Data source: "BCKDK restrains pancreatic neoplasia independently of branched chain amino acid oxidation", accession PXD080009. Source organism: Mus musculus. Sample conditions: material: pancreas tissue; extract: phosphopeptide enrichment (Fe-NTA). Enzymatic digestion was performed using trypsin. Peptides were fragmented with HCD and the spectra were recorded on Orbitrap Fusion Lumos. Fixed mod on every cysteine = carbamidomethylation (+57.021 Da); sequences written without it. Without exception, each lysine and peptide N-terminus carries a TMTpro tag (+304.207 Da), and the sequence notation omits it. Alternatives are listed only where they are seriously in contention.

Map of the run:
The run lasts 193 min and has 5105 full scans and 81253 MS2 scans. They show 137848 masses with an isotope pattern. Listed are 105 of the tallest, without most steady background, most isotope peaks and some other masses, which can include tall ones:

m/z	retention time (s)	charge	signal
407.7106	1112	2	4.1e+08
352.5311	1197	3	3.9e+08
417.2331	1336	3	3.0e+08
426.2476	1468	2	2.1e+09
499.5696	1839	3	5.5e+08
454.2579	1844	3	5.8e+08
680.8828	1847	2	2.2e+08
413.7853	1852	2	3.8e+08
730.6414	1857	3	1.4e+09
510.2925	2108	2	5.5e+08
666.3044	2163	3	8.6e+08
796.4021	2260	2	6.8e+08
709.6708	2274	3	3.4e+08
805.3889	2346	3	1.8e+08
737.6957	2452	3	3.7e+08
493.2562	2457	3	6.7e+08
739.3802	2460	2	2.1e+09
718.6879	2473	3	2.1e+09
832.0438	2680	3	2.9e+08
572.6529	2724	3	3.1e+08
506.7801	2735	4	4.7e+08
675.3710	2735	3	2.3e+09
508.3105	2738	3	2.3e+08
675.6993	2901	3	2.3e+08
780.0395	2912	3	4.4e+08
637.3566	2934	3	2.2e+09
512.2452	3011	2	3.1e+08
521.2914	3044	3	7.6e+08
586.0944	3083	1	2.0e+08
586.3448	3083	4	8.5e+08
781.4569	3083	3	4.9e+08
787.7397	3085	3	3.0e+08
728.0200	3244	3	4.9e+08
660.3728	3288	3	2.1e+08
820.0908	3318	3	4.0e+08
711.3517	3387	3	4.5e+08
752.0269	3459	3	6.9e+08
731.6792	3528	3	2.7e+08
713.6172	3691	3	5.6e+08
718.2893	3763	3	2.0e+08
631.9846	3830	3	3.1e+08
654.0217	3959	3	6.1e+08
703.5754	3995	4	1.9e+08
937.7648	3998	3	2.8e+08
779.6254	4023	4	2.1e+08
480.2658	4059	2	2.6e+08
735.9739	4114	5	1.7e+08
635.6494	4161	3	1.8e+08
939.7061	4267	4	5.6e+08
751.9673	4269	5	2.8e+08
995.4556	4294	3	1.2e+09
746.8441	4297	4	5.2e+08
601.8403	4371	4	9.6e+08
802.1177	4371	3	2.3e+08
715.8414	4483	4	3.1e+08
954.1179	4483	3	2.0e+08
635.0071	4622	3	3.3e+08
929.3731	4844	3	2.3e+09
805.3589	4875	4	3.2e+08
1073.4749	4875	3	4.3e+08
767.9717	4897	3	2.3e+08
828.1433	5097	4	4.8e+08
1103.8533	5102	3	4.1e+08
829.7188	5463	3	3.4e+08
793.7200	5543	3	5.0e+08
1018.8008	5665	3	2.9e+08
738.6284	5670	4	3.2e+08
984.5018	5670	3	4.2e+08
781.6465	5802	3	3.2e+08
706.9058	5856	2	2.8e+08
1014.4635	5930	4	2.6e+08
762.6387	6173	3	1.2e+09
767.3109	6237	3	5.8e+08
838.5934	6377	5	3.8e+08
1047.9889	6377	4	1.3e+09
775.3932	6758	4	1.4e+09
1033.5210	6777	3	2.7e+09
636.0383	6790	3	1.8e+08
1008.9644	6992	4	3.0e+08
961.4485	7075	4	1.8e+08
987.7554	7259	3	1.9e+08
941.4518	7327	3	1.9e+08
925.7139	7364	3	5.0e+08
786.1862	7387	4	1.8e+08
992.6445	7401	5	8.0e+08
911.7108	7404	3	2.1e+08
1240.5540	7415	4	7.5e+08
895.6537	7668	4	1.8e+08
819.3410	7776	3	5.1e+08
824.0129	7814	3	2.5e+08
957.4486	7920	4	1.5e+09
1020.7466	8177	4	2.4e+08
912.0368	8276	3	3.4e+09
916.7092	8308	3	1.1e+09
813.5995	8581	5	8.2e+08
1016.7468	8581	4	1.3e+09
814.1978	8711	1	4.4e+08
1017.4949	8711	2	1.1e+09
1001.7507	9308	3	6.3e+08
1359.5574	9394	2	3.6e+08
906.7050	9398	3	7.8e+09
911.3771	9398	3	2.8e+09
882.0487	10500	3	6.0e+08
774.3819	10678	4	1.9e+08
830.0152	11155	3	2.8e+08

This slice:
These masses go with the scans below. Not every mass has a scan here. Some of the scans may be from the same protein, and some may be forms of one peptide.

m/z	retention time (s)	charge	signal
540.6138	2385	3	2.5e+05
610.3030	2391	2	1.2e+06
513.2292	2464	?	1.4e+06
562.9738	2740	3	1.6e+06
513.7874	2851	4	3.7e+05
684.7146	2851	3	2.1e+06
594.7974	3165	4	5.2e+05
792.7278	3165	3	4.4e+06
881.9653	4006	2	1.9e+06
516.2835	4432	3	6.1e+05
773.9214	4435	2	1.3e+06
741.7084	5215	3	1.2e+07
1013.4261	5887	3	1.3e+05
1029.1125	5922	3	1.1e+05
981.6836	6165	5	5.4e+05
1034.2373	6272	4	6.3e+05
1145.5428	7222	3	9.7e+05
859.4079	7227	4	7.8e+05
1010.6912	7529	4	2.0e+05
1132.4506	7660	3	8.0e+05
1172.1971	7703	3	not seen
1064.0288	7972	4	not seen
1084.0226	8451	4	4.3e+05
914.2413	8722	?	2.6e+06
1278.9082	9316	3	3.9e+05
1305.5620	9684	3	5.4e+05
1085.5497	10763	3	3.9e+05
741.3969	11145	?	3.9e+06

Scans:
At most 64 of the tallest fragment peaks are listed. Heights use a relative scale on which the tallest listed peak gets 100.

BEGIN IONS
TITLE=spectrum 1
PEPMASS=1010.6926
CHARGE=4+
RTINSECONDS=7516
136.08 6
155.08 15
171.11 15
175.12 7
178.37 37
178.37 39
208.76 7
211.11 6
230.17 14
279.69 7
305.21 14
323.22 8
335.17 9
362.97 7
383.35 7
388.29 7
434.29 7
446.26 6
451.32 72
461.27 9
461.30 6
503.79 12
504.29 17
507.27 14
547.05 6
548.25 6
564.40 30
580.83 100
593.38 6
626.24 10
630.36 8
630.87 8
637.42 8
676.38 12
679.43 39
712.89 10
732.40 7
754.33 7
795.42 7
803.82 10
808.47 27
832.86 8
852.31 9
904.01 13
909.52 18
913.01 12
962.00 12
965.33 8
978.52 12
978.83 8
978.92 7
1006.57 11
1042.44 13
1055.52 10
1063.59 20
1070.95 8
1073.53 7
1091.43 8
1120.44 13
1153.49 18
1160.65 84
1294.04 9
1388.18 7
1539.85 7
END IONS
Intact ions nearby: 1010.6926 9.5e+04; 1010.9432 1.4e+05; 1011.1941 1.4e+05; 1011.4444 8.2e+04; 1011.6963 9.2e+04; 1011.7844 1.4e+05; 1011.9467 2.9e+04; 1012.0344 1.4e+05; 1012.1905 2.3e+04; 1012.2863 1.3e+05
Sequence: SDS(+79.97)RAS(+79.97)NS(+79.97)PEQSSCLEGLDSEVPGPTEDLK
P(correct): 70%
Next best: none found
Peak labels: 580.83 (y8(2+)), 1160.65 (y8), 451.32 (y1), 679.43 (y3), 564.40 (y2), 808.47 (y4), 1063.59 (y7), 909.52 (y5), 155.08 (int(PG)), 171.11 (int(GL)), 507.27 (b2), 305.21 (cleaved tag), 503.79 (y6(2+)), 1006.57 (y6), 626.24 (b8-H3PO4(2+)), 852.31 (b11(2+)), 630.87 (y9(2+) M+1), 1091.43 (b16-H3PO4(2+)), 630.36 (y9(2+)), 1073.53 (y17-NH3(2+)), 732.40 (b4-H3PO4), 434.29 (y1-NH3), 446.26 (y5-H2O(2+))

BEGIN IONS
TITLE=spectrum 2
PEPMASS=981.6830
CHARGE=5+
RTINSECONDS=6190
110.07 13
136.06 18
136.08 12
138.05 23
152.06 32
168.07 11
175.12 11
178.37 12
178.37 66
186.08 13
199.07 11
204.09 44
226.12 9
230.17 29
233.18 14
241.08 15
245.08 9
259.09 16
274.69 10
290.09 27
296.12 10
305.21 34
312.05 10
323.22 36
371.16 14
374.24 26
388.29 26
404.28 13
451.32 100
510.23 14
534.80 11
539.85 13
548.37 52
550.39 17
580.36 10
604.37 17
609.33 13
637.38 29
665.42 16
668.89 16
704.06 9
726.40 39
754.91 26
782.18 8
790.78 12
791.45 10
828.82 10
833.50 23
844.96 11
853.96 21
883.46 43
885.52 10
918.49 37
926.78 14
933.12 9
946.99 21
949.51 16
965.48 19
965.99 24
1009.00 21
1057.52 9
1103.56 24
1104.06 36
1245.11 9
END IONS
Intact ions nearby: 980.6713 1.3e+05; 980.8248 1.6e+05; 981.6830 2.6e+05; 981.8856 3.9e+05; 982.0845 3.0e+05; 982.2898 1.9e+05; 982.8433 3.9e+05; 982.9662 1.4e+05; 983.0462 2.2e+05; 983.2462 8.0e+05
Sequence: QNKVEEDGPTEGPTDILDQNSPQCEDREIS(+79.97)PVGEK via the M+1 peak
P(correct): 80%
Next best: QNKVEEDGPTEGPTDILDQNS(+79.97)PQCEDREISPVGEK via the M+1 peak [5%]
Peak labels (first sequence): 451.32 (y1), 726.40 (b7(2+)), 918.49 (b11(2+)), 1104.06 (b15(2+) M+1), 305.21 (cleaved tag), 637.38 (y3), 754.91 (b8(2+)), 965.99 (y14-H3PO4(2+) M+1), 1103.56 (b15(2+)), 833.50 (y5), 946.99 (b12(2+)), 1009.00 (y15-H3PO4(2+)), 853.96 (b10(2+)), 965.48 (y14-H3PO4(2+)), 604.37 (b5(2+)), 668.89 (b6(2+)), 371.16 (int(DGPT)), 539.85 (b4(2+)), 844.96 (b10-H2O(2+)), 580.36 (y2)

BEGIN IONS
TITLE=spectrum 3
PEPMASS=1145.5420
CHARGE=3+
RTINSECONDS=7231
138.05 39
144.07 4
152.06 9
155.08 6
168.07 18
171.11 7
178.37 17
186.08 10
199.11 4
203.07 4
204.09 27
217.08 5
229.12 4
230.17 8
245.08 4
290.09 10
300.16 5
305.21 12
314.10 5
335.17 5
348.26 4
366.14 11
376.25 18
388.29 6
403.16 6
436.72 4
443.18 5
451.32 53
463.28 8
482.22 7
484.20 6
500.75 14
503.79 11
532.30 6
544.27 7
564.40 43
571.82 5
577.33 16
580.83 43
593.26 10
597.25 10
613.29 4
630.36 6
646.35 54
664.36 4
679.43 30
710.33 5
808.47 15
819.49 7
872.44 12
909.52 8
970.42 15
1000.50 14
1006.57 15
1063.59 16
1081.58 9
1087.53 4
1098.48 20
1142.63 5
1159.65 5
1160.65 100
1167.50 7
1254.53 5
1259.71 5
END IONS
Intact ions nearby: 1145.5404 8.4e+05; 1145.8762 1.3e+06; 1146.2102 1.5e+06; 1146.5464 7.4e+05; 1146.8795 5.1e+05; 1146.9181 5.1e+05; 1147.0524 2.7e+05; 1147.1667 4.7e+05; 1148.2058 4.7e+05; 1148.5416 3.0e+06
Sequence: ASNS(+79.97)PEQSSCLEGLDSEVPGPTEDLK
P(correct): 99%
Next best: none found
Peak labels: 1160.65 (y8), 646.35 (b4-H3PO4), 451.32 (y1), 580.83 (y8(2+)), 564.40 (y2), 679.43 (y3), 1098.48 (b7), 376.25 (b1), 1063.59 (y7), 577.33 (b3), 970.42 (b6), 808.47 (y4), 1006.57 (y6), 1000.50 (b7-H3PO4), 872.44 (b6-H3PO4), 305.21 (cleaved tag), 503.79 (y6(2+)), 597.25 (int(PGPTED)), 909.52 (y5), 463.28 (b2), 482.22 (int(PGPTE)), 1167.50 (b8-H2O), 171.11 (int(GL)), 155.08 (int(PG)), 403.16 (int(CLE)), 630.36 (y9(2+)), 532.30 (y7(2+)), 1259.71 (y9), 300.16 (int(LEG)), 443.18 (int(PTED)), 571.82 (y8-H2O(2+)), 1142.63 (y8-H2O), 1254.53 (b9-H2O), 217.08 (int(SE)), 203.07 (int(DS)), 348.26 (a1), 245.08 (int(ED)), 1087.53 (b8-H3PO4), 199.11 (int(PT)), 229.12 (int(LD))

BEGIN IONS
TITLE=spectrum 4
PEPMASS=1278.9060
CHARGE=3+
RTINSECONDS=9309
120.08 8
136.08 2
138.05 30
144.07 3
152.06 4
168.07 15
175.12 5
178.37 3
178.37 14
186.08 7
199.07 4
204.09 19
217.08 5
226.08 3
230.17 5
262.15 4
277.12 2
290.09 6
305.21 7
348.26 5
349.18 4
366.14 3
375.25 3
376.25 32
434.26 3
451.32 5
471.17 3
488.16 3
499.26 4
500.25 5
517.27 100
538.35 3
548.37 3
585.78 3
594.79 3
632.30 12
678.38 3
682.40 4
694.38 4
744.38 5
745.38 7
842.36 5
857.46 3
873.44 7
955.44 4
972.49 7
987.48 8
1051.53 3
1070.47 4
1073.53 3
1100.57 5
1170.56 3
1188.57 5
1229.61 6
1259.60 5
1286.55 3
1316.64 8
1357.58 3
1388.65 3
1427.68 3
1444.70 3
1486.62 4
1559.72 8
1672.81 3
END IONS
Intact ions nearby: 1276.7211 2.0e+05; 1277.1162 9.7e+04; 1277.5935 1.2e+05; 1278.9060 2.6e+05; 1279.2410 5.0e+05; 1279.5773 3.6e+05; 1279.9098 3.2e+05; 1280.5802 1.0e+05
Sequence: APSS(+79.97)DLDTDAEGDDFELLDQSELNQLDPASSR
P(correct): 50%
Next best: APS(+79.97)SDLDTDAEGDDFELLDQSELNQLDPASSR [45%]
Peak labels (first sequence): 517.27 (y5), 376.25 (b1), 632.30 (y6), 987.48 (y9), 1316.64 (y12), 120.08 (imm. F), 1559.72 (y14), 745.38 (y7), 873.44 (y8), 972.49 (b7-H3PO4), 305.21 (cleaved tag), 1229.61 (y11), 175.12 (y1), 744.38 (b5-H3PO4), 1188.57 (b9-H3PO4), 1100.57 (y10), 348.26 (a1), 1259.60 (b10-H3PO4), 217.08 (int(DT)), 842.36 (b5), 500.25 (y5-NH3), 1070.47 (b7), 499.26 (y5-H2O), 262.15 (y2), 349.18 (y3), 955.44 (b6), 1486.62 (b11), 199.07 (int(DT-H2O)), 857.46 (b6-H3PO4), 1444.70 (y13), 1388.65 (b11-H3PO4), 1427.68 (y13-NH3), 1672.81 (y15), 1357.58 (b10), 1286.55 (b9), 277.12 (int(FE))

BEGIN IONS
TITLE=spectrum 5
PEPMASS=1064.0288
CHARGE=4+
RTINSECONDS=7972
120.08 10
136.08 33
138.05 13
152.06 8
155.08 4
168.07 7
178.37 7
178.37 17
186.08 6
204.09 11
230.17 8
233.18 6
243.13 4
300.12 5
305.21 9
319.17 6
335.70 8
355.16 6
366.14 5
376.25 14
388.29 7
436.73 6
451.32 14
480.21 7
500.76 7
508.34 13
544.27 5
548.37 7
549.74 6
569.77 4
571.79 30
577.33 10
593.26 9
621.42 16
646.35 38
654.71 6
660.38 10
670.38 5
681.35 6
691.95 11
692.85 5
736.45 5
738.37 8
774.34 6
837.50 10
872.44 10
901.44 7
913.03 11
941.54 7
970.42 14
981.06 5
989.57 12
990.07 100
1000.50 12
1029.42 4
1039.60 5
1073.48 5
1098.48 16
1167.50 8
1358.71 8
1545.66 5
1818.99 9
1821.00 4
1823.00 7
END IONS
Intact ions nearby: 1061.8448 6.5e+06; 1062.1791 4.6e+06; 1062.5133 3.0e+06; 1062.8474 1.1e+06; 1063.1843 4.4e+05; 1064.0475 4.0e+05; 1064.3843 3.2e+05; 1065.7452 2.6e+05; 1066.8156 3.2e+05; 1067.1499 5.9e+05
Compared with scan 3, the neutral mass is about 818.48 Da heavier. Recurring here: scan 3's b1, b3, b6, b7 and y1. Moved by the same mass, divided by the ion's charge: that scan's y6(2+) to 913.03 (y11(2+) here), y7(2+) to 941.54 (y12(2+) here), y8(2+) to 990.07 (y13(2+) here), y9(2+) to 1039.60 (y14(2+) here).
Sequence: ASNS(+79.97)PEQSSCLEGLDSEVPGPTEDLKTDLGK
P(correct): 98%
Next best: none found
Peak labels: 990.07 (y13(2+)), 646.35 (b4-H3PO4), 1098.48 (b7), 621.42 (y3), 970.42 (b6), 451.32 (y1), 376.25 (b1), 508.34 (y2), 1000.50 (b7-H3PO4), 913.03 (y11(2+)), 691.95 (y7(2+)), 837.50 (y5), 660.38 (y13(3+)), 577.33 (b3), 872.44 (b6-H3PO4), 305.21 (cleaved tag), 1167.50 (b8-H2O), 941.54 (y12(2+)), 355.16 (int(PEQ)), 1545.66 (b11), 981.06 (y13-H2O(2+)), 736.45 (y4), 1039.60 (y14(2+)), 155.08 (int(PG)), 243.13 (int(LE))

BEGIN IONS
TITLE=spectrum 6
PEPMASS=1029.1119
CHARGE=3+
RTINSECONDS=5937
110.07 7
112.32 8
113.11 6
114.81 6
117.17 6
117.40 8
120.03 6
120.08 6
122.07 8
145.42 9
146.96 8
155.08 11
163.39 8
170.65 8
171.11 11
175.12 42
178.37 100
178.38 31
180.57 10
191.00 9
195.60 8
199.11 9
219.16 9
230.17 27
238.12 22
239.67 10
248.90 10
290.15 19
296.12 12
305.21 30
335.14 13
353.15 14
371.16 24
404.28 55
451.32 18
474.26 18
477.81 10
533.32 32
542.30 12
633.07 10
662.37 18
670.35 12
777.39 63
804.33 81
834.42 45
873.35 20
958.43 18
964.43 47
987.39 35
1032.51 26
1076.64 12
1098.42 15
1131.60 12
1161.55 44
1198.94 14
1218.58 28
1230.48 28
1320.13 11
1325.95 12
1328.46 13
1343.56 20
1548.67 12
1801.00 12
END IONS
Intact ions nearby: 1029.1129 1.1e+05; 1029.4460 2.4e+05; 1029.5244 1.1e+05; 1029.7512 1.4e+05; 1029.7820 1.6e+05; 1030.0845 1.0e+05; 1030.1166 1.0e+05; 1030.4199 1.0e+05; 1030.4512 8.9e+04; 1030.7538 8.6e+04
Sequence: VEEDGPTEGPTDILDQNS(+79.97)PQCEDR
P(correct): 99%
Next best: none found
Peak labels: 804.33 (y6), 777.39 (b4), 404.28 (b1), 834.42 (b5), 1161.55 (b8), 175.12 (y1), 987.39 (y8-H3PO4), 533.32 (b2), 305.21 (cleaved tag), 1230.48 (y10-H3PO4), 1218.58 (b9), 1032.51 (b7), 371.16 (int(DGPT)), 1343.56 (y11-H3PO4), 873.35 (y7-H3PO4), 290.15 (y2), 662.37 (b3), 1328.46 (y10), 155.08 (int(GP)), 171.11 (int(PT-CO)), 199.11 (int(PT))

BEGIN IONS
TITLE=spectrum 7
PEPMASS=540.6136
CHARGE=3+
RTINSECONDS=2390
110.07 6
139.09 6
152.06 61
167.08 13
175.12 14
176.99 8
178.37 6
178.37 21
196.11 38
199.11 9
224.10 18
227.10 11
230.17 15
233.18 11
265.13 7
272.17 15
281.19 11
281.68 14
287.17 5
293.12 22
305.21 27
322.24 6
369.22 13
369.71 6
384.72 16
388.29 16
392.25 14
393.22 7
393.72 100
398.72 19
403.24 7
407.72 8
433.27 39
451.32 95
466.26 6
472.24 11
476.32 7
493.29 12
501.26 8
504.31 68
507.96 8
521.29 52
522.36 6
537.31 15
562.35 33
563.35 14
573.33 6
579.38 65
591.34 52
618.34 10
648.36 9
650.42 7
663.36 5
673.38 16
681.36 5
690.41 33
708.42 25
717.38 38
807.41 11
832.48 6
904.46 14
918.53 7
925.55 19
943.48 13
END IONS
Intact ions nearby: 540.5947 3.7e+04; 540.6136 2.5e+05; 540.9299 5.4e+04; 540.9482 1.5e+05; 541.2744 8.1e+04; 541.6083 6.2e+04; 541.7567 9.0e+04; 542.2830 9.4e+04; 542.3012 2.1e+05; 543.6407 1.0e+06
Sequence: QASGS(+79.97)PEQK
P(correct): 99%
Next best: none found
Peak labels: 451.32 (y1), 504.31 (b2), 579.38 (y2), 591.34 (b3), 433.27 (b1), 717.38 (b5-H3PO4), 690.41 (y3-H2O), 562.35 (y2-NH3), 305.21 (cleaved tag), 708.42 (y3), 563.35 (a3), 281.68 (y2-NH3(2+)), 943.48 (b7-H3PO4), 227.10 (int(PE)), 648.36 (b4), 199.11 (int(PE-CO)), 507.96 (p-H3PO4(3+)), 403.24 (y4(2+)), 476.32 (a2), 466.26 (y6-H3PO4(2+)), 573.33 (b3-H2O)

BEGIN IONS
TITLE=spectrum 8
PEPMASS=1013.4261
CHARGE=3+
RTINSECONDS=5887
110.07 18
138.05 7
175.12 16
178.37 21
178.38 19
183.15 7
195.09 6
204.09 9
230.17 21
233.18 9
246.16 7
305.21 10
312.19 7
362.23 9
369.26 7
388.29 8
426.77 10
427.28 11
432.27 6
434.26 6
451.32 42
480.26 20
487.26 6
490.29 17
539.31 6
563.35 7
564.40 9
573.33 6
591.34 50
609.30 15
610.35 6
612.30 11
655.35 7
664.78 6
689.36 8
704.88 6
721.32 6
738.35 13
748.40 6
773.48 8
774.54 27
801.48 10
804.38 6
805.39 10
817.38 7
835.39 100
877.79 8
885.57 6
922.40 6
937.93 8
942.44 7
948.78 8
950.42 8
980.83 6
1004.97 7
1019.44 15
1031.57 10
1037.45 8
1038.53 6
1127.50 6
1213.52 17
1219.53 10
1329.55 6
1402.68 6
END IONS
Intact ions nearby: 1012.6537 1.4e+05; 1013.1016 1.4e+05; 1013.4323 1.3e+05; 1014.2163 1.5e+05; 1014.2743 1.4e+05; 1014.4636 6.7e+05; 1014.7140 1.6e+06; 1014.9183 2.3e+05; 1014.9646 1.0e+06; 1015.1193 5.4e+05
Sequence: GQTPLTEGS(+79.97)EDLDGHS(+79.97)DPEESFAR
P(correct): 90%
Next best: GQTPLT(+79.97)EGSEDLDGHS(+79.97)DPEESFAR [10%]
Peak labels (first sequence): 835.39 (y7), 591.34 (b3), 480.26 (y4), 110.07 (imm. H), 1213.52 (y11-H3PO4), 490.29 (b2), 175.12 (y1), 609.30 (y5), 1019.44 (y9-H3PO4), 738.35 (y6), 801.48 (b5), 1031.57 (b7), 305.21 (cleaved tag), 362.23 (b1), 773.48 (a5), 950.42 (y8), 817.38 (y7-H2O), 312.19 (int(TPL)), 246.16 (y2), 563.35 (a3), 664.78 (y12-H3PO4(2+)), 721.32 (y6-NH3), 195.09 (int(GH)), 573.33 (b3-H2O)

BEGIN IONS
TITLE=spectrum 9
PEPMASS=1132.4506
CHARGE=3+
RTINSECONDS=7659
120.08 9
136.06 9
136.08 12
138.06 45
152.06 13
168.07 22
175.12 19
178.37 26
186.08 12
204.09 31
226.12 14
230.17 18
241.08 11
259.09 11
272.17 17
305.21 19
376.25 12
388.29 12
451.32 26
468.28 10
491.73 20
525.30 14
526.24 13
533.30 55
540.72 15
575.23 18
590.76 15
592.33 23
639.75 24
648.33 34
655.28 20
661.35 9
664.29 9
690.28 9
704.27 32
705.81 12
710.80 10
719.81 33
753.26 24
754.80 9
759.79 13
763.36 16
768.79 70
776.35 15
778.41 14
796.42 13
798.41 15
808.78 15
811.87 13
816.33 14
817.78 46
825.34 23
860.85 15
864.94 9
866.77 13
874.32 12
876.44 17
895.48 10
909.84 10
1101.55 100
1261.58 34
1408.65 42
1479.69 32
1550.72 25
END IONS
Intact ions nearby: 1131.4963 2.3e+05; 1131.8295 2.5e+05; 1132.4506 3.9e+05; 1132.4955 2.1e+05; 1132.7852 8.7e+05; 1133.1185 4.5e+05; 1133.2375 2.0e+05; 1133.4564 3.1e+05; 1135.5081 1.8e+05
Sequence: ATDS(+79.97)HS(+79.97)DS(+79.97)EEELAAFCPQLDDSTVAR
P(correct): 98%
Next best: none found
Peak labels: 1101.55 (y10), 533.30 (y5), 817.78 (b11-H3PO4(2+)), 1408.65 (y12), 1261.58 (y11), 648.33 (y6), 1479.69 (y13), 1550.72 (y14), 753.26 (b10-H3PO4(2+)), 592.33 (b3), 175.12 (y1), 305.21 (cleaved tag), 876.44 (y8), 763.36 (y7), 540.72 (b7-H3PO4(2+)), 798.41 (b5-H3PO4), 226.12 (int(PQ)), 866.77 (b11(2+)), 376.25 (b1), 874.32 (b12-H3PO4(2+)), 259.09 (int(EE)), 241.08 (int(EE-H2O)), 909.84 (b13-H3PO4(2+)), 661.35 (b4-H3PO4), 120.08 (imm. F)

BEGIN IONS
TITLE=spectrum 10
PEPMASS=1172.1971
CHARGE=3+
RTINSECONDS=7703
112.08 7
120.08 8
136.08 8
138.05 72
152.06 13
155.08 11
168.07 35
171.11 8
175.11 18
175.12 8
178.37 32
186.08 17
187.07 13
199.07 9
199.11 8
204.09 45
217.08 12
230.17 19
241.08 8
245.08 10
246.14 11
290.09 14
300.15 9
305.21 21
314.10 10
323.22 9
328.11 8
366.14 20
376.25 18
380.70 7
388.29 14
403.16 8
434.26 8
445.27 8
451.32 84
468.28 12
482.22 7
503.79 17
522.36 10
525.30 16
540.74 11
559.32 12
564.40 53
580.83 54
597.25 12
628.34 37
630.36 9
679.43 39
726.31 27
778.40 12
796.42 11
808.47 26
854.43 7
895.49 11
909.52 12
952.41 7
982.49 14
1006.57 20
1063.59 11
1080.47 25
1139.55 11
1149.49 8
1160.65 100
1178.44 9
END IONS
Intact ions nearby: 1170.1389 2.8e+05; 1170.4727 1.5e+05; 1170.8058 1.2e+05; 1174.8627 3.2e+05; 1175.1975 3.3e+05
Relative to scan 3, the neutral mass is about 79.97 Da heavier. Recurring here: that scan's y4, y5, y6, y6(2+), y7, y8, y8(2+) and y9(2+). Shifted by that mass: that scan's b7 to 1178.44.
Sequence: AS(+79.97)NS(+79.97)PEQSSCLEGLDSEVPGPTEDLK
P(correct): 99%
Next best: none found
Peak labels: 1160.65 (y8), 451.32 (y1), 580.83 (y8(2+)), 564.40 (y2), 679.43 (y3), 726.31 (b4-H3PO4), 808.47 (y4), 1080.47 (b7-H3PO4), 305.21 (cleaved tag), 1006.57 (y6), 376.25 (b1), 503.79 (y6(2+)), 187.07 (int(EG)), 909.52 (y5), 559.32 (b3-H3PO4), 217.08 (int(SE)), 597.25 (int(PGPTED)), 155.08 (int(PG)), 1063.59 (y7), 245.08 (int(ED)), 630.36 (y9(2+)), 199.07 (int(SE-H2O)), 300.15 (int(LEG)), 1178.44 (b7), 403.16 (int(CLE)), 199.11 (int(PT)), 445.27 (b2-H3PO4), 171.11 (int(GL)), 482.22 (int(PGPTE)), 952.41 (b6-H3PO4)

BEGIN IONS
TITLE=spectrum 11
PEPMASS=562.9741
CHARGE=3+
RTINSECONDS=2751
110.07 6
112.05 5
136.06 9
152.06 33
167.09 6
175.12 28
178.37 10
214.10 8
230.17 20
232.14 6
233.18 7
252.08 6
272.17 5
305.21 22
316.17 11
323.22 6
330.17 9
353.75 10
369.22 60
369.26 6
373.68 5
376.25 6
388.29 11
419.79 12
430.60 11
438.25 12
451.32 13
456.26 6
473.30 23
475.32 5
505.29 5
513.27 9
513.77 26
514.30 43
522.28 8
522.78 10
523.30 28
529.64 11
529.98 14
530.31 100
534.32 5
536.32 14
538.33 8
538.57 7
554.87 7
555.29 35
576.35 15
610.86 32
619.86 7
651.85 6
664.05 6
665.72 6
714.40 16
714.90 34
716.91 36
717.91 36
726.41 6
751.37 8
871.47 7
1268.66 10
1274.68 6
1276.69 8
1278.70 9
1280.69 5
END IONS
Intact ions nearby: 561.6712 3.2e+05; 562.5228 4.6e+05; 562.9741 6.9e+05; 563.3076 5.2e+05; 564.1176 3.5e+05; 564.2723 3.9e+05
Sequence: KTPTDS(+79.97)PPR
P(correct): 98%
Next best: none found
Peak labels: 530.31 (p-H3PO4(3+)), 369.22 (y3), 610.86 (b6-H3PO4(2+)), 175.12 (y1), 305.21 (cleaved tag), 576.35 (b5(2+)), 438.25 (y4-H3PO4), 419.79 (b2(2+)), 751.37 (y7-H3PO4), 369.26 (b1(2+)), 272.17 (y2)

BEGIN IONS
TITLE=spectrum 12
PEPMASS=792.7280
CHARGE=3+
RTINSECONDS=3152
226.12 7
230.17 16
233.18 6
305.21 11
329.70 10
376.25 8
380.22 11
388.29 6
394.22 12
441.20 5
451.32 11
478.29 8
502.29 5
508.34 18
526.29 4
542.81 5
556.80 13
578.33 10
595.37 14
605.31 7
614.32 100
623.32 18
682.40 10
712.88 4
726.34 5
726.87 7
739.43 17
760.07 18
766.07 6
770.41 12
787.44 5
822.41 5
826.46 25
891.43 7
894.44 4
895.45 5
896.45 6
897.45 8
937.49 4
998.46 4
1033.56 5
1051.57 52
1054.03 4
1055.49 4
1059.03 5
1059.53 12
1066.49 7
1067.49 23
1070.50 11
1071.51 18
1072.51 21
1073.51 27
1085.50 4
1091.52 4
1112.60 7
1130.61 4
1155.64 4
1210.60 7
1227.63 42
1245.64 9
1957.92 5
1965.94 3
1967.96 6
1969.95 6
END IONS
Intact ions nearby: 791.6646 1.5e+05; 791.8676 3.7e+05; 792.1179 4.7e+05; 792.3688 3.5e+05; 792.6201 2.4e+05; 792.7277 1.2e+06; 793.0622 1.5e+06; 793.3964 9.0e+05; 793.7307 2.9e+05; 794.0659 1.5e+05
Sequence: AGS(+79.97)REPVEDPQSGSSGK
P(correct): 99%
Next best: none found
Peak labels: 614.32 (b9-H3PO4(2+)), 1051.57 (y8), 1227.63 (b9-H3PO4), 826.46 (y6), 760.07 (p-H3PO4(3+)), 508.34 (y2), 739.43 (y5), 595.37 (y3), 556.80 (b8-H3PO4(2+)), 394.22 (b5-H3PO4(2+)), 305.21 (cleaved tag), 451.32 (y1), 329.70 (b4-H3PO4(2+)), 682.40 (y4), 376.25 (b1), 1112.60 (b8-H3PO4), 226.12 (int(PQ)), 726.87 (b11-H3PO4(2+)), 441.20 (int(PVED)), 502.29 (b3-H3PO4), 1033.56 (y8-H2O), 787.44 (b5-H3PO4), 937.49 (y7-NH3), 526.29 (y8(2+))

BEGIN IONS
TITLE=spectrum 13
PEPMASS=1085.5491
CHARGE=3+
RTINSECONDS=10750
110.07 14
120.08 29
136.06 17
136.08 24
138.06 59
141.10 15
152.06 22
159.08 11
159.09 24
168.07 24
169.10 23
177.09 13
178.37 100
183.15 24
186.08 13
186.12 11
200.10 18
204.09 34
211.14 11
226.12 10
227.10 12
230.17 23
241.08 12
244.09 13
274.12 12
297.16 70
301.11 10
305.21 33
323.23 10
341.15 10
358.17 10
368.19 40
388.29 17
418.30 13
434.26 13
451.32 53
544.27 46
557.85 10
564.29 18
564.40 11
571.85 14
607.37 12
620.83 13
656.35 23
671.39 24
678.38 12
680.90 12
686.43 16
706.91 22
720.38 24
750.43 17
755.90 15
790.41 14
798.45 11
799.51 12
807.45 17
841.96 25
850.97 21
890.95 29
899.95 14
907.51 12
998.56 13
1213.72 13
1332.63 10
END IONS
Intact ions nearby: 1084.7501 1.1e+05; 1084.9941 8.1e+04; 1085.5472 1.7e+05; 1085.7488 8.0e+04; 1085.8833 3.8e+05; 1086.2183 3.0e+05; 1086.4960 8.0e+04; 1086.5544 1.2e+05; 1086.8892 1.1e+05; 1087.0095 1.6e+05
Sequence: GRVS(+79.97)ITELAQASNSLISWGQDLPAQASA
P(correct): 75%
Next best: GRVSIT(+79.97)ELAQASNSLISWGQDLPAQASA [15%]
Peak labels (first sequence): 297.16 (int(PAQ)), 544.27 (y6), 368.19 (int(PAQA)), 305.21 (cleaved tag), 890.95 (b14-H2O(2+)), 720.38 (b10(2+)), 671.39 (b10-H3PO4(2+)), 159.09 (imm. W), 656.35 (b9(2+)), 706.91 (b11-H3PO4(2+)), 850.97 (b14-H3PO4(2+)), 564.29 (b7(2+)), 750.43 (b12-H3PO4(2+)), 807.45 (b13-H3PO4(2+)), 686.43 (b4-H3PO4), 755.90 (b11(2+)), 790.41 (b12-H2O(2+)), 571.85 (b8-H3PO4(2+)), 899.95 (b14(2+)), 1213.72 (b9-H3PO4), 620.83 (b8(2+)), 177.09 (y2), 907.51 (b15-H3PO4(2+)), 607.37 (b9-H3PO4(2+)), 799.51 (b5-H3PO4), 159.08 (y2-H2O), 358.17 (y4-H2O), 301.11 (int(GQD))

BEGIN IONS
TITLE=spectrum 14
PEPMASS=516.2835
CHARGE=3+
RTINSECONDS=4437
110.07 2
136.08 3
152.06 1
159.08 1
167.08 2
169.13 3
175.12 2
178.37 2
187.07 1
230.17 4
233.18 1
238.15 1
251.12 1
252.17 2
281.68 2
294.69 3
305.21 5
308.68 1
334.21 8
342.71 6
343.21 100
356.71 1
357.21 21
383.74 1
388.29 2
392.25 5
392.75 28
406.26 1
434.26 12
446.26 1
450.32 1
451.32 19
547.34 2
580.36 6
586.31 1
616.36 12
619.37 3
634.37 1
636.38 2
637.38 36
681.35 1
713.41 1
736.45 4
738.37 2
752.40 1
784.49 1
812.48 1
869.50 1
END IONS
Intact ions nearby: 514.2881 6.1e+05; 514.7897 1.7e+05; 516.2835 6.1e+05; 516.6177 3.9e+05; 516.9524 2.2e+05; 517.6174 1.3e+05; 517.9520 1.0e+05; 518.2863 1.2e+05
Sequence: EIS(+79.97)PVGEK
P(correct): 99%
Next best: none found
Peak labels: 637.38 (y3), 451.32 (y1), 616.36 (b3-H3PO4), 434.26 (b1), 580.36 (y2), 305.21 (cleaved tag), 736.45 (y4), 619.37 (y3-H2O), 547.34 (b2), 281.68 (y2-H2O(2+)), 812.48 (b5-H3PO4), 713.41 (b4-H3PO4), 406.26 (a1), 869.50 (b6-H3PO4)

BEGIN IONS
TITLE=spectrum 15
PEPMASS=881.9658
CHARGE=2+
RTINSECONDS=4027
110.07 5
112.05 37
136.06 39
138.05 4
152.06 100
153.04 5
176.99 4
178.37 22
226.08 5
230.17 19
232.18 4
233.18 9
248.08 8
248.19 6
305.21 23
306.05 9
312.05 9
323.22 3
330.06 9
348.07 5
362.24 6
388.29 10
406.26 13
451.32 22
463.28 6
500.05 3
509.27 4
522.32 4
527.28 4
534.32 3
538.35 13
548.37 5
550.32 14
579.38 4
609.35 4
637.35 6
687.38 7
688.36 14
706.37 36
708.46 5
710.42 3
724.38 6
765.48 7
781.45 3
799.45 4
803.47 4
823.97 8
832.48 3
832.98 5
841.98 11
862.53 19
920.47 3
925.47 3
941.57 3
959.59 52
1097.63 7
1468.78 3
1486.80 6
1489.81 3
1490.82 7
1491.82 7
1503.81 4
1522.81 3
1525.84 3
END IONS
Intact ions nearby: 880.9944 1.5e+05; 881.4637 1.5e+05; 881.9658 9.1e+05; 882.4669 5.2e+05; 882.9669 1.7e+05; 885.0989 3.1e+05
Sequence: TGSSS(+79.97)PPGGLSK
P(correct): 99%
Next best: none found
Peak labels: 959.59 (y7), 706.37 (b5-H3PO4), 305.21 (cleaved tag), 451.32 (y1), 862.53 (y6), 550.32 (b3), 538.35 (y2), 406.26 (b1), 765.48 (y5), 463.28 (b2), 637.35 (b4), 832.98 (p-H3PO4(2+)), 708.46 (y4), 609.35 (a4), 509.27 (int(PPGGLS)), 522.32 (a3), 941.57 (y7-H2O)

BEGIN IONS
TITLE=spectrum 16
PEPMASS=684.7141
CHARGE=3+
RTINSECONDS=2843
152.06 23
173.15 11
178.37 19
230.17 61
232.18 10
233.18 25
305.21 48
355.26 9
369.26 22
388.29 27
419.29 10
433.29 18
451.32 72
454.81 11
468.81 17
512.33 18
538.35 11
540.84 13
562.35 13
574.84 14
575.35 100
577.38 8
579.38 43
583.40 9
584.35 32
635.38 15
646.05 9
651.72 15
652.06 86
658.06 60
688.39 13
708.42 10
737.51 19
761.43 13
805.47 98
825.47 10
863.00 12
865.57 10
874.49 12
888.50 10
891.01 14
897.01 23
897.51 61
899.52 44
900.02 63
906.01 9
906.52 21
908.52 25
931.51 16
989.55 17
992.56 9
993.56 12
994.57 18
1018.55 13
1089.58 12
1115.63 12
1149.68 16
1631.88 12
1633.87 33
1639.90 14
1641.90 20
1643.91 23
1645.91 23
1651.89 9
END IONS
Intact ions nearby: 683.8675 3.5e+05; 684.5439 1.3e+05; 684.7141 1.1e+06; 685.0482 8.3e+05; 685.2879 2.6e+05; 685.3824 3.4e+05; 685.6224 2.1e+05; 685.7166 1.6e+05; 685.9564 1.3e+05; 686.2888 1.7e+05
Compared with scan 7, the neutral mass is about 432.30 Da heavier. Recurring here: scan 7's y1, y2 and y3. Shifted by that mass: that scan's b1 to 865.57 (b2 here).
Sequence: KQASGS(+79.97)PEQK
P(correct): 99%
Next best: none found
Peak labels: 575.35 (b6-H3PO4(2+)), 805.47 (y4), 652.06 (p-H3PO4(3+)), 451.32 (y1), 305.21 (cleaved tag), 579.38 (y2), 369.26 (b1(2+)), 737.51 (b1), 512.33 (b4(2+)), 433.29 (b2(2+)), 468.81 (b3(2+)), 931.51 (y6-H3PO4), 1149.68 (b6-H3PO4), 1018.55 (y7-H3PO4), 688.39 (b8-H3PO4(2+)), 540.84 (b5(2+)), 562.35 (y2-NH3), 1089.58 (y8-H3PO4), 874.49 (y5-H3PO4), 865.57 (b2), 708.42 (y3)

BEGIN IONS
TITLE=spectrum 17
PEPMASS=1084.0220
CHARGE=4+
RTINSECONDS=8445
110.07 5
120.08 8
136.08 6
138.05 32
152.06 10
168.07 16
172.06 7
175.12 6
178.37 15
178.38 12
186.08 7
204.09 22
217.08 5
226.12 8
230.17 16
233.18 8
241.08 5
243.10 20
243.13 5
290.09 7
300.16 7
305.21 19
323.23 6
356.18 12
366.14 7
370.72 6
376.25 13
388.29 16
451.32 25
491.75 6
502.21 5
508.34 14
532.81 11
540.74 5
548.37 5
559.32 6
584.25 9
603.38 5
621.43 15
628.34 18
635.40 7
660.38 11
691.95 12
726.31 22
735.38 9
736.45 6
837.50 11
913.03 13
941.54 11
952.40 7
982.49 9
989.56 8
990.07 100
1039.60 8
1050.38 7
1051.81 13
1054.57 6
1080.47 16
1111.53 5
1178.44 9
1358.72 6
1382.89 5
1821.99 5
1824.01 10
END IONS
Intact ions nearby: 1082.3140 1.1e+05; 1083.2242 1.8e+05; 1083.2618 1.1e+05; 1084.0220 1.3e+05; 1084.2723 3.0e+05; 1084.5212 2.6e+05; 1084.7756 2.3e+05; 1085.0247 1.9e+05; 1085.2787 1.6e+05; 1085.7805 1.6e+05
Against scan 5, the neutral mass is about 79.97 Da heavier. Recurring here: that scan's y4, y5, y7(2+), y11(2+), y12(2+), y13(2+), y13(3+) and y14(2+). Shifted by that mass: scan 5's b6 to 1050.38, b7 to 1178.44.
Sequence: AS(+79.97)NS(+79.97)PEQSSCLEGLDSEVPGPTEDLKTDLGK
P(correct): 99%
Next best: none found
Peak labels: 990.07 (y13(2+)), 451.32 (y1), 726.31 (b4-H3PO4), 305.21 (cleaved tag), 1080.47 (b7-H3PO4), 621.43 (y3), 508.34 (y2), 376.25 (b1), 913.03 (y11(2+)), 691.95 (y7(2+)), 837.50 (y5), 660.38 (y13(3+)), 941.54 (y12(2+)), 1178.44 (b7), 1039.60 (y14(2+)), 300.16 (int(LEG)), 1050.38 (b6), 952.40 (b6-H3PO4), 635.40 (y6(2+)), 736.45 (y4), 559.32 (b3-H3PO4), 243.13 (int(LE)), 217.08 (int(SE)), 1382.89 (y7)

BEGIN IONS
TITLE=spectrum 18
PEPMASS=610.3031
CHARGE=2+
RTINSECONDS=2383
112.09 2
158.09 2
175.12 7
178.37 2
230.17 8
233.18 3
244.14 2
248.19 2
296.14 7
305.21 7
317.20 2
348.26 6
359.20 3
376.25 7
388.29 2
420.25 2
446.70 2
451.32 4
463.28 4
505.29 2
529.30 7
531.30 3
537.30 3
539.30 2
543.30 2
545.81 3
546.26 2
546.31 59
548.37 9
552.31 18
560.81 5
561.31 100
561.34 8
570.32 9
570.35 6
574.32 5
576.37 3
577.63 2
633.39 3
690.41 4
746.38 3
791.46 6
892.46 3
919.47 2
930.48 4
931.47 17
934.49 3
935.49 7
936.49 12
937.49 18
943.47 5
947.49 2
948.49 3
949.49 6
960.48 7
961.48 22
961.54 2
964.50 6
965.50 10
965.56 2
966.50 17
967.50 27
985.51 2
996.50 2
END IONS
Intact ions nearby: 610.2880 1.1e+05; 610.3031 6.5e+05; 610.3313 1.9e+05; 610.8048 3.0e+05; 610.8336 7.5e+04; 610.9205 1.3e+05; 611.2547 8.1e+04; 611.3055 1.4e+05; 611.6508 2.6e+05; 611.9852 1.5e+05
Sequence: ASLGGTSS(+79.97)R
P(correct): 80%
Next best: ASLGGTS(+79.97)SR [10%]
Peak labels (first sequence): 561.31 (p-H3PO4(2+)), 548.37 (a3), 376.25 (b1), 175.12 (y1), 305.21 (cleaved tag), 348.26 (a1), 791.46 (b6), 690.41 (b5), 463.28 (b2), 576.37 (b3), 746.38 (y8-H3PO4), 633.39 (b4), 112.09 (imm. R-NH3), 158.09 (y1-NH3), 546.26 (y6-H3PO4), 244.14 (y2-H3PO4)

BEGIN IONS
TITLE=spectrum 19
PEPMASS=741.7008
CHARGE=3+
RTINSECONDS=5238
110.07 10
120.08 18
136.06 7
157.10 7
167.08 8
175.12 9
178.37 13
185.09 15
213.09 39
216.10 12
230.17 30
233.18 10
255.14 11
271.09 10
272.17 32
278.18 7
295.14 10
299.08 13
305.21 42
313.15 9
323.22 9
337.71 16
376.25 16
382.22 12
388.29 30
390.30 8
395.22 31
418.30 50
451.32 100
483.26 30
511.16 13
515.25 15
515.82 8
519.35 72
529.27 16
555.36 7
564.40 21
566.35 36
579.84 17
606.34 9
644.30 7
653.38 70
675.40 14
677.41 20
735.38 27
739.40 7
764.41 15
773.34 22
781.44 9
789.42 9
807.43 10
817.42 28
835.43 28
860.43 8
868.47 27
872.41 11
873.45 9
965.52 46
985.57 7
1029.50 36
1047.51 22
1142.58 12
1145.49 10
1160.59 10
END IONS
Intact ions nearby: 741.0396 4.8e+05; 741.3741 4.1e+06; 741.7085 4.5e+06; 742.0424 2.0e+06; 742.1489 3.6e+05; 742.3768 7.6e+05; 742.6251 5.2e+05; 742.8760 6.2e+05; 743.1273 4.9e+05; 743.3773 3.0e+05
Sequence: LTSS(+79.97)CPDLPSQSDK
P(correct): 60%
Next best: LTS(+79.97)SCPDLPSQSDK [40%]
Peak labels (first sequence): 451.32 (y1), 519.35 (b2), 653.38 (y3), 418.30 (b1), 965.52 (y6), 305.21 (cleaved tag), 213.09 (int(PD)), 566.35 (y2), 483.26 (y6(2+)), 835.43 (b5-H3PO4), 868.47 (y5), 1047.51 (b7-H3PO4), 185.09 (int(PS)), 764.41 (y4-NH3), 675.40 (b4-H3PO4), 382.22 (y4-H2O(2+)), 216.10 (int(SQ)), 1145.49 (b7), 295.14 (int(PSQ-H2O)), 1160.59 (b8-H3PO4), 781.44 (y4), 313.15 (int(PSQ)), 390.30 (a1), 167.08 (int(PS-H2O)), 157.10 (int(PS-CO))

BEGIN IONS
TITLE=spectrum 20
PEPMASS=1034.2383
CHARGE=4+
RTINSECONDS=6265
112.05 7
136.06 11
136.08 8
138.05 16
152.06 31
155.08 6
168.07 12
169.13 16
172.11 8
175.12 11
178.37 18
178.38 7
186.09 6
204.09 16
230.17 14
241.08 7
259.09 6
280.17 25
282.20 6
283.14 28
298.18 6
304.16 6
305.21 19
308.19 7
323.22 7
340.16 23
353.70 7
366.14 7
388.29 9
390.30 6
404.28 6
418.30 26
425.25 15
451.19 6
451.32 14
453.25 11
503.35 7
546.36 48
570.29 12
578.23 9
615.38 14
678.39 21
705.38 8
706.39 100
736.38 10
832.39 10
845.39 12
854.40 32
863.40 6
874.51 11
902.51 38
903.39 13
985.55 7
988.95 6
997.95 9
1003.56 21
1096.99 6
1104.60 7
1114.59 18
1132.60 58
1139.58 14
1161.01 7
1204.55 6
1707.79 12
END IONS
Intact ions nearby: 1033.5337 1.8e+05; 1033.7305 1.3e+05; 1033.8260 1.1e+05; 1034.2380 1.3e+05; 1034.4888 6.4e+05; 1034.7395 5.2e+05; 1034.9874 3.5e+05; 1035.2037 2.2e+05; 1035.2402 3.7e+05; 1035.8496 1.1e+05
Sequence: LQCPVTEPGQGILENTGTEPGETS(+79.97)DKECNER
P(correct): 55%
Next best: LQCPVTEPGQGILENTGTEPGET(+79.97)SDKECNER [35%]
Peak labels (first sequence): 706.39 (b3), 1132.60 (b7), 546.36 (b2), 902.51 (b5), 854.40 (y12-H3PO4(2+)), 283.14 (int(PGQ)), 418.30 (b1), 280.17 (int(PVT-H2O)), 340.16 (int(PGQG)), 678.39 (a3), 1003.56 (b6), 305.21 (cleaved tag), 1114.59 (b7-H2O), 1139.58 (y6), 903.39 (y12(2+)), 1707.79 (y12-H3PO4), 570.29 (y6(2+)), 874.51 (a5), 453.25 (int(PGQGI)), 175.12 (y1), 997.95 (y15-H3PO4(2+)), 578.23 (y4), 1104.60 (a7), 985.55 (b6-H2O), 298.18 (int(PVT)), 304.16 (y2), 155.08 (int(PG)), 186.09 (int(GQ)), 390.30 (a1)

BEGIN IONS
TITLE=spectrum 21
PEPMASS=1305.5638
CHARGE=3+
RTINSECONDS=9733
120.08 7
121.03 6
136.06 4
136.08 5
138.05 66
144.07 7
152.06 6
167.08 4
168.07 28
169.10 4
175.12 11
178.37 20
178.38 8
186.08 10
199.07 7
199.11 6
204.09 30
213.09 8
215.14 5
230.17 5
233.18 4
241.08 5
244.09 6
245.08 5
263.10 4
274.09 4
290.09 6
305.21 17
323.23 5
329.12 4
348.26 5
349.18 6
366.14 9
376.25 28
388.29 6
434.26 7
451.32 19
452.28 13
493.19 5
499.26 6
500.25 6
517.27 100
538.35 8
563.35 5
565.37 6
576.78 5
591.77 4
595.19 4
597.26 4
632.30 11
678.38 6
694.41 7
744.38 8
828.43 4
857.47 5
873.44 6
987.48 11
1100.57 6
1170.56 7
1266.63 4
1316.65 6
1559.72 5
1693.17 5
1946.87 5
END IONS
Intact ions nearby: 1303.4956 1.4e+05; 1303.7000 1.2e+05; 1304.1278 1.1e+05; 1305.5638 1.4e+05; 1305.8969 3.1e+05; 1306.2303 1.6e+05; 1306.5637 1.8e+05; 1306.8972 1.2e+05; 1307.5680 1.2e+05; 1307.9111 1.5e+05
Sequence: APSS(+79.97)DLDT(+79.97)DAEGDDFELLDQSELNQLDPASSR
P(correct): 55%
Next best: APS(+79.97)SDLDT(+79.97)DAEGDDFELLDQSELNQLDPASSR [35%]
Peak labels (first sequence): 517.27 (y5), 376.25 (b1), 305.21 (cleaved tag), 175.12 (y1), 987.48 (y9), 632.30 (y6), 744.38 (b5-H3PO4), 120.08 (imm. F), 873.44 (y8), 349.18 (y3), 1100.57 (y10), 1316.65 (y12), 500.25 (y5-NH3), 499.26 (y5-H2O), 348.26 (a1), 857.47 (b6-H3PO4), 1559.72 (y14)

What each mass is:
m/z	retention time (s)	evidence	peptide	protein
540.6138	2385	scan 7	QASGS(+79.97)PEQK	Lrrfip1
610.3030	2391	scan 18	ASLGGTSS(+79.97)R (site uncertain)	Lrrfip1
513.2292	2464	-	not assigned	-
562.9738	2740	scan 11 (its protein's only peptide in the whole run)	KTPTDS(+79.97)PPR	Crybg3 (rests on one peptide)
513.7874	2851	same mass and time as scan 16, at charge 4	KQASGS(+79.97)PEQK	Lrrfip1
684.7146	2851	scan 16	KQASGS(+79.97)PEQK	Lrrfip1
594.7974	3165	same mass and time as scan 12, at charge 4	AGS(+79.97)REPVEDPQSGSSGK	Lrrfip1
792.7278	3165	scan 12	AGS(+79.97)REPVEDPQSGSSGK	Lrrfip1
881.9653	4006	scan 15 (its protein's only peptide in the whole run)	TGSSS(+79.97)PPGGLSK	Pxn (rests on one peptide)
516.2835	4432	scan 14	EIS(+79.97)PVGEK	Lrrfip1
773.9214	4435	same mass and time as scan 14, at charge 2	EIS(+79.97)PVGEK	Lrrfip1
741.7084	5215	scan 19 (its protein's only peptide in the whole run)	LTSS(+79.97)CPDLPSQSDK (site uncertain)	Stx17 (rests on one peptide)
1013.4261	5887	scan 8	GQTPLTEGS(+79.97)EDLDGHS(+79.97)DPEESFAR (site uncertain)	Retreg3
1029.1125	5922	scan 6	VEEDGPTEGPTDILDQNS(+79.97)PQCEDR	Lrrfip1
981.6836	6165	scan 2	QNKVEEDGPTEGPTDILDQNSPQCEDREIS(+79.97)PVGEK via the M+1 peak (site uncertain)	Lrrfip1
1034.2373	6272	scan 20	LQCPVTEPGQGILENTGTEPGETS(+79.97)DKECNER (site uncertain)	Sde2
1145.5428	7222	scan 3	ASNS(+79.97)PEQSSCLEGLDSEVPGPTEDLK	Lrrfip1
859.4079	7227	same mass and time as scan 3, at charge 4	ASNS(+79.97)PEQSSCLEGLDSEVPGPTEDLK	Lrrfip1
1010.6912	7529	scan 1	SDS(+79.97)RAS(+79.97)NS(+79.97)PEQSSCLEGLDSEVPGPTEDLK (uncertain)	Lrrfip1, if the peptide is right
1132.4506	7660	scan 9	ATDS(+79.97)HS(+79.97)DS(+79.97)EEELAAFCPQLDDSTVAR	Retreg3
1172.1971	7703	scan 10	AS(+79.97)NS(+79.97)PEQSSCLEGLDSEVPGPTEDLK	Lrrfip1
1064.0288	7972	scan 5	ASNS(+79.97)PEQSSCLEGLDSEVPGPTEDLKTDLGK	Lrrfip1
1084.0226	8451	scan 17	AS(+79.97)NS(+79.97)PEQSSCLEGLDSEVPGPTEDLKTDLGK	Lrrfip1
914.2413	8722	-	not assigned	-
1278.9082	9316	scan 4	APSS(+79.97)DLDTDAEGDDFELLDQSELNQLDPASSR (site uncertain)	Retreg3
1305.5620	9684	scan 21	APSS(+79.97)DLDT(+79.97)DAEGDDFELLDQSELNQLDPASSR (site uncertain)	Retreg3
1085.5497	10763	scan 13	GRVS(+79.97)ITELAQASNSLISWGQDLPAQASA (site uncertain)	Ddrgk1
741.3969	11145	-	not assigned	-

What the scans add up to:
- Scans 2, 3, 5, 6, 7, 10, 12, 14, 16, 17 and 18: 9 peptides of Leucine-rich repeat flightless-interacting protein 1 (Lrrfip1, Q3UZ39). These scans cover residues 77-85, 345-375, 600-609 and 612-663 of its 729 residues. Scan 1 may belong here too.
- Scans 4, 8, 9 and 21: 3 peptides of Reticulophagy regulator 3 (Retreg3, Q9CQV4). These scans cover residues 253-278, 305-328 and 433-464 of its 466 residues.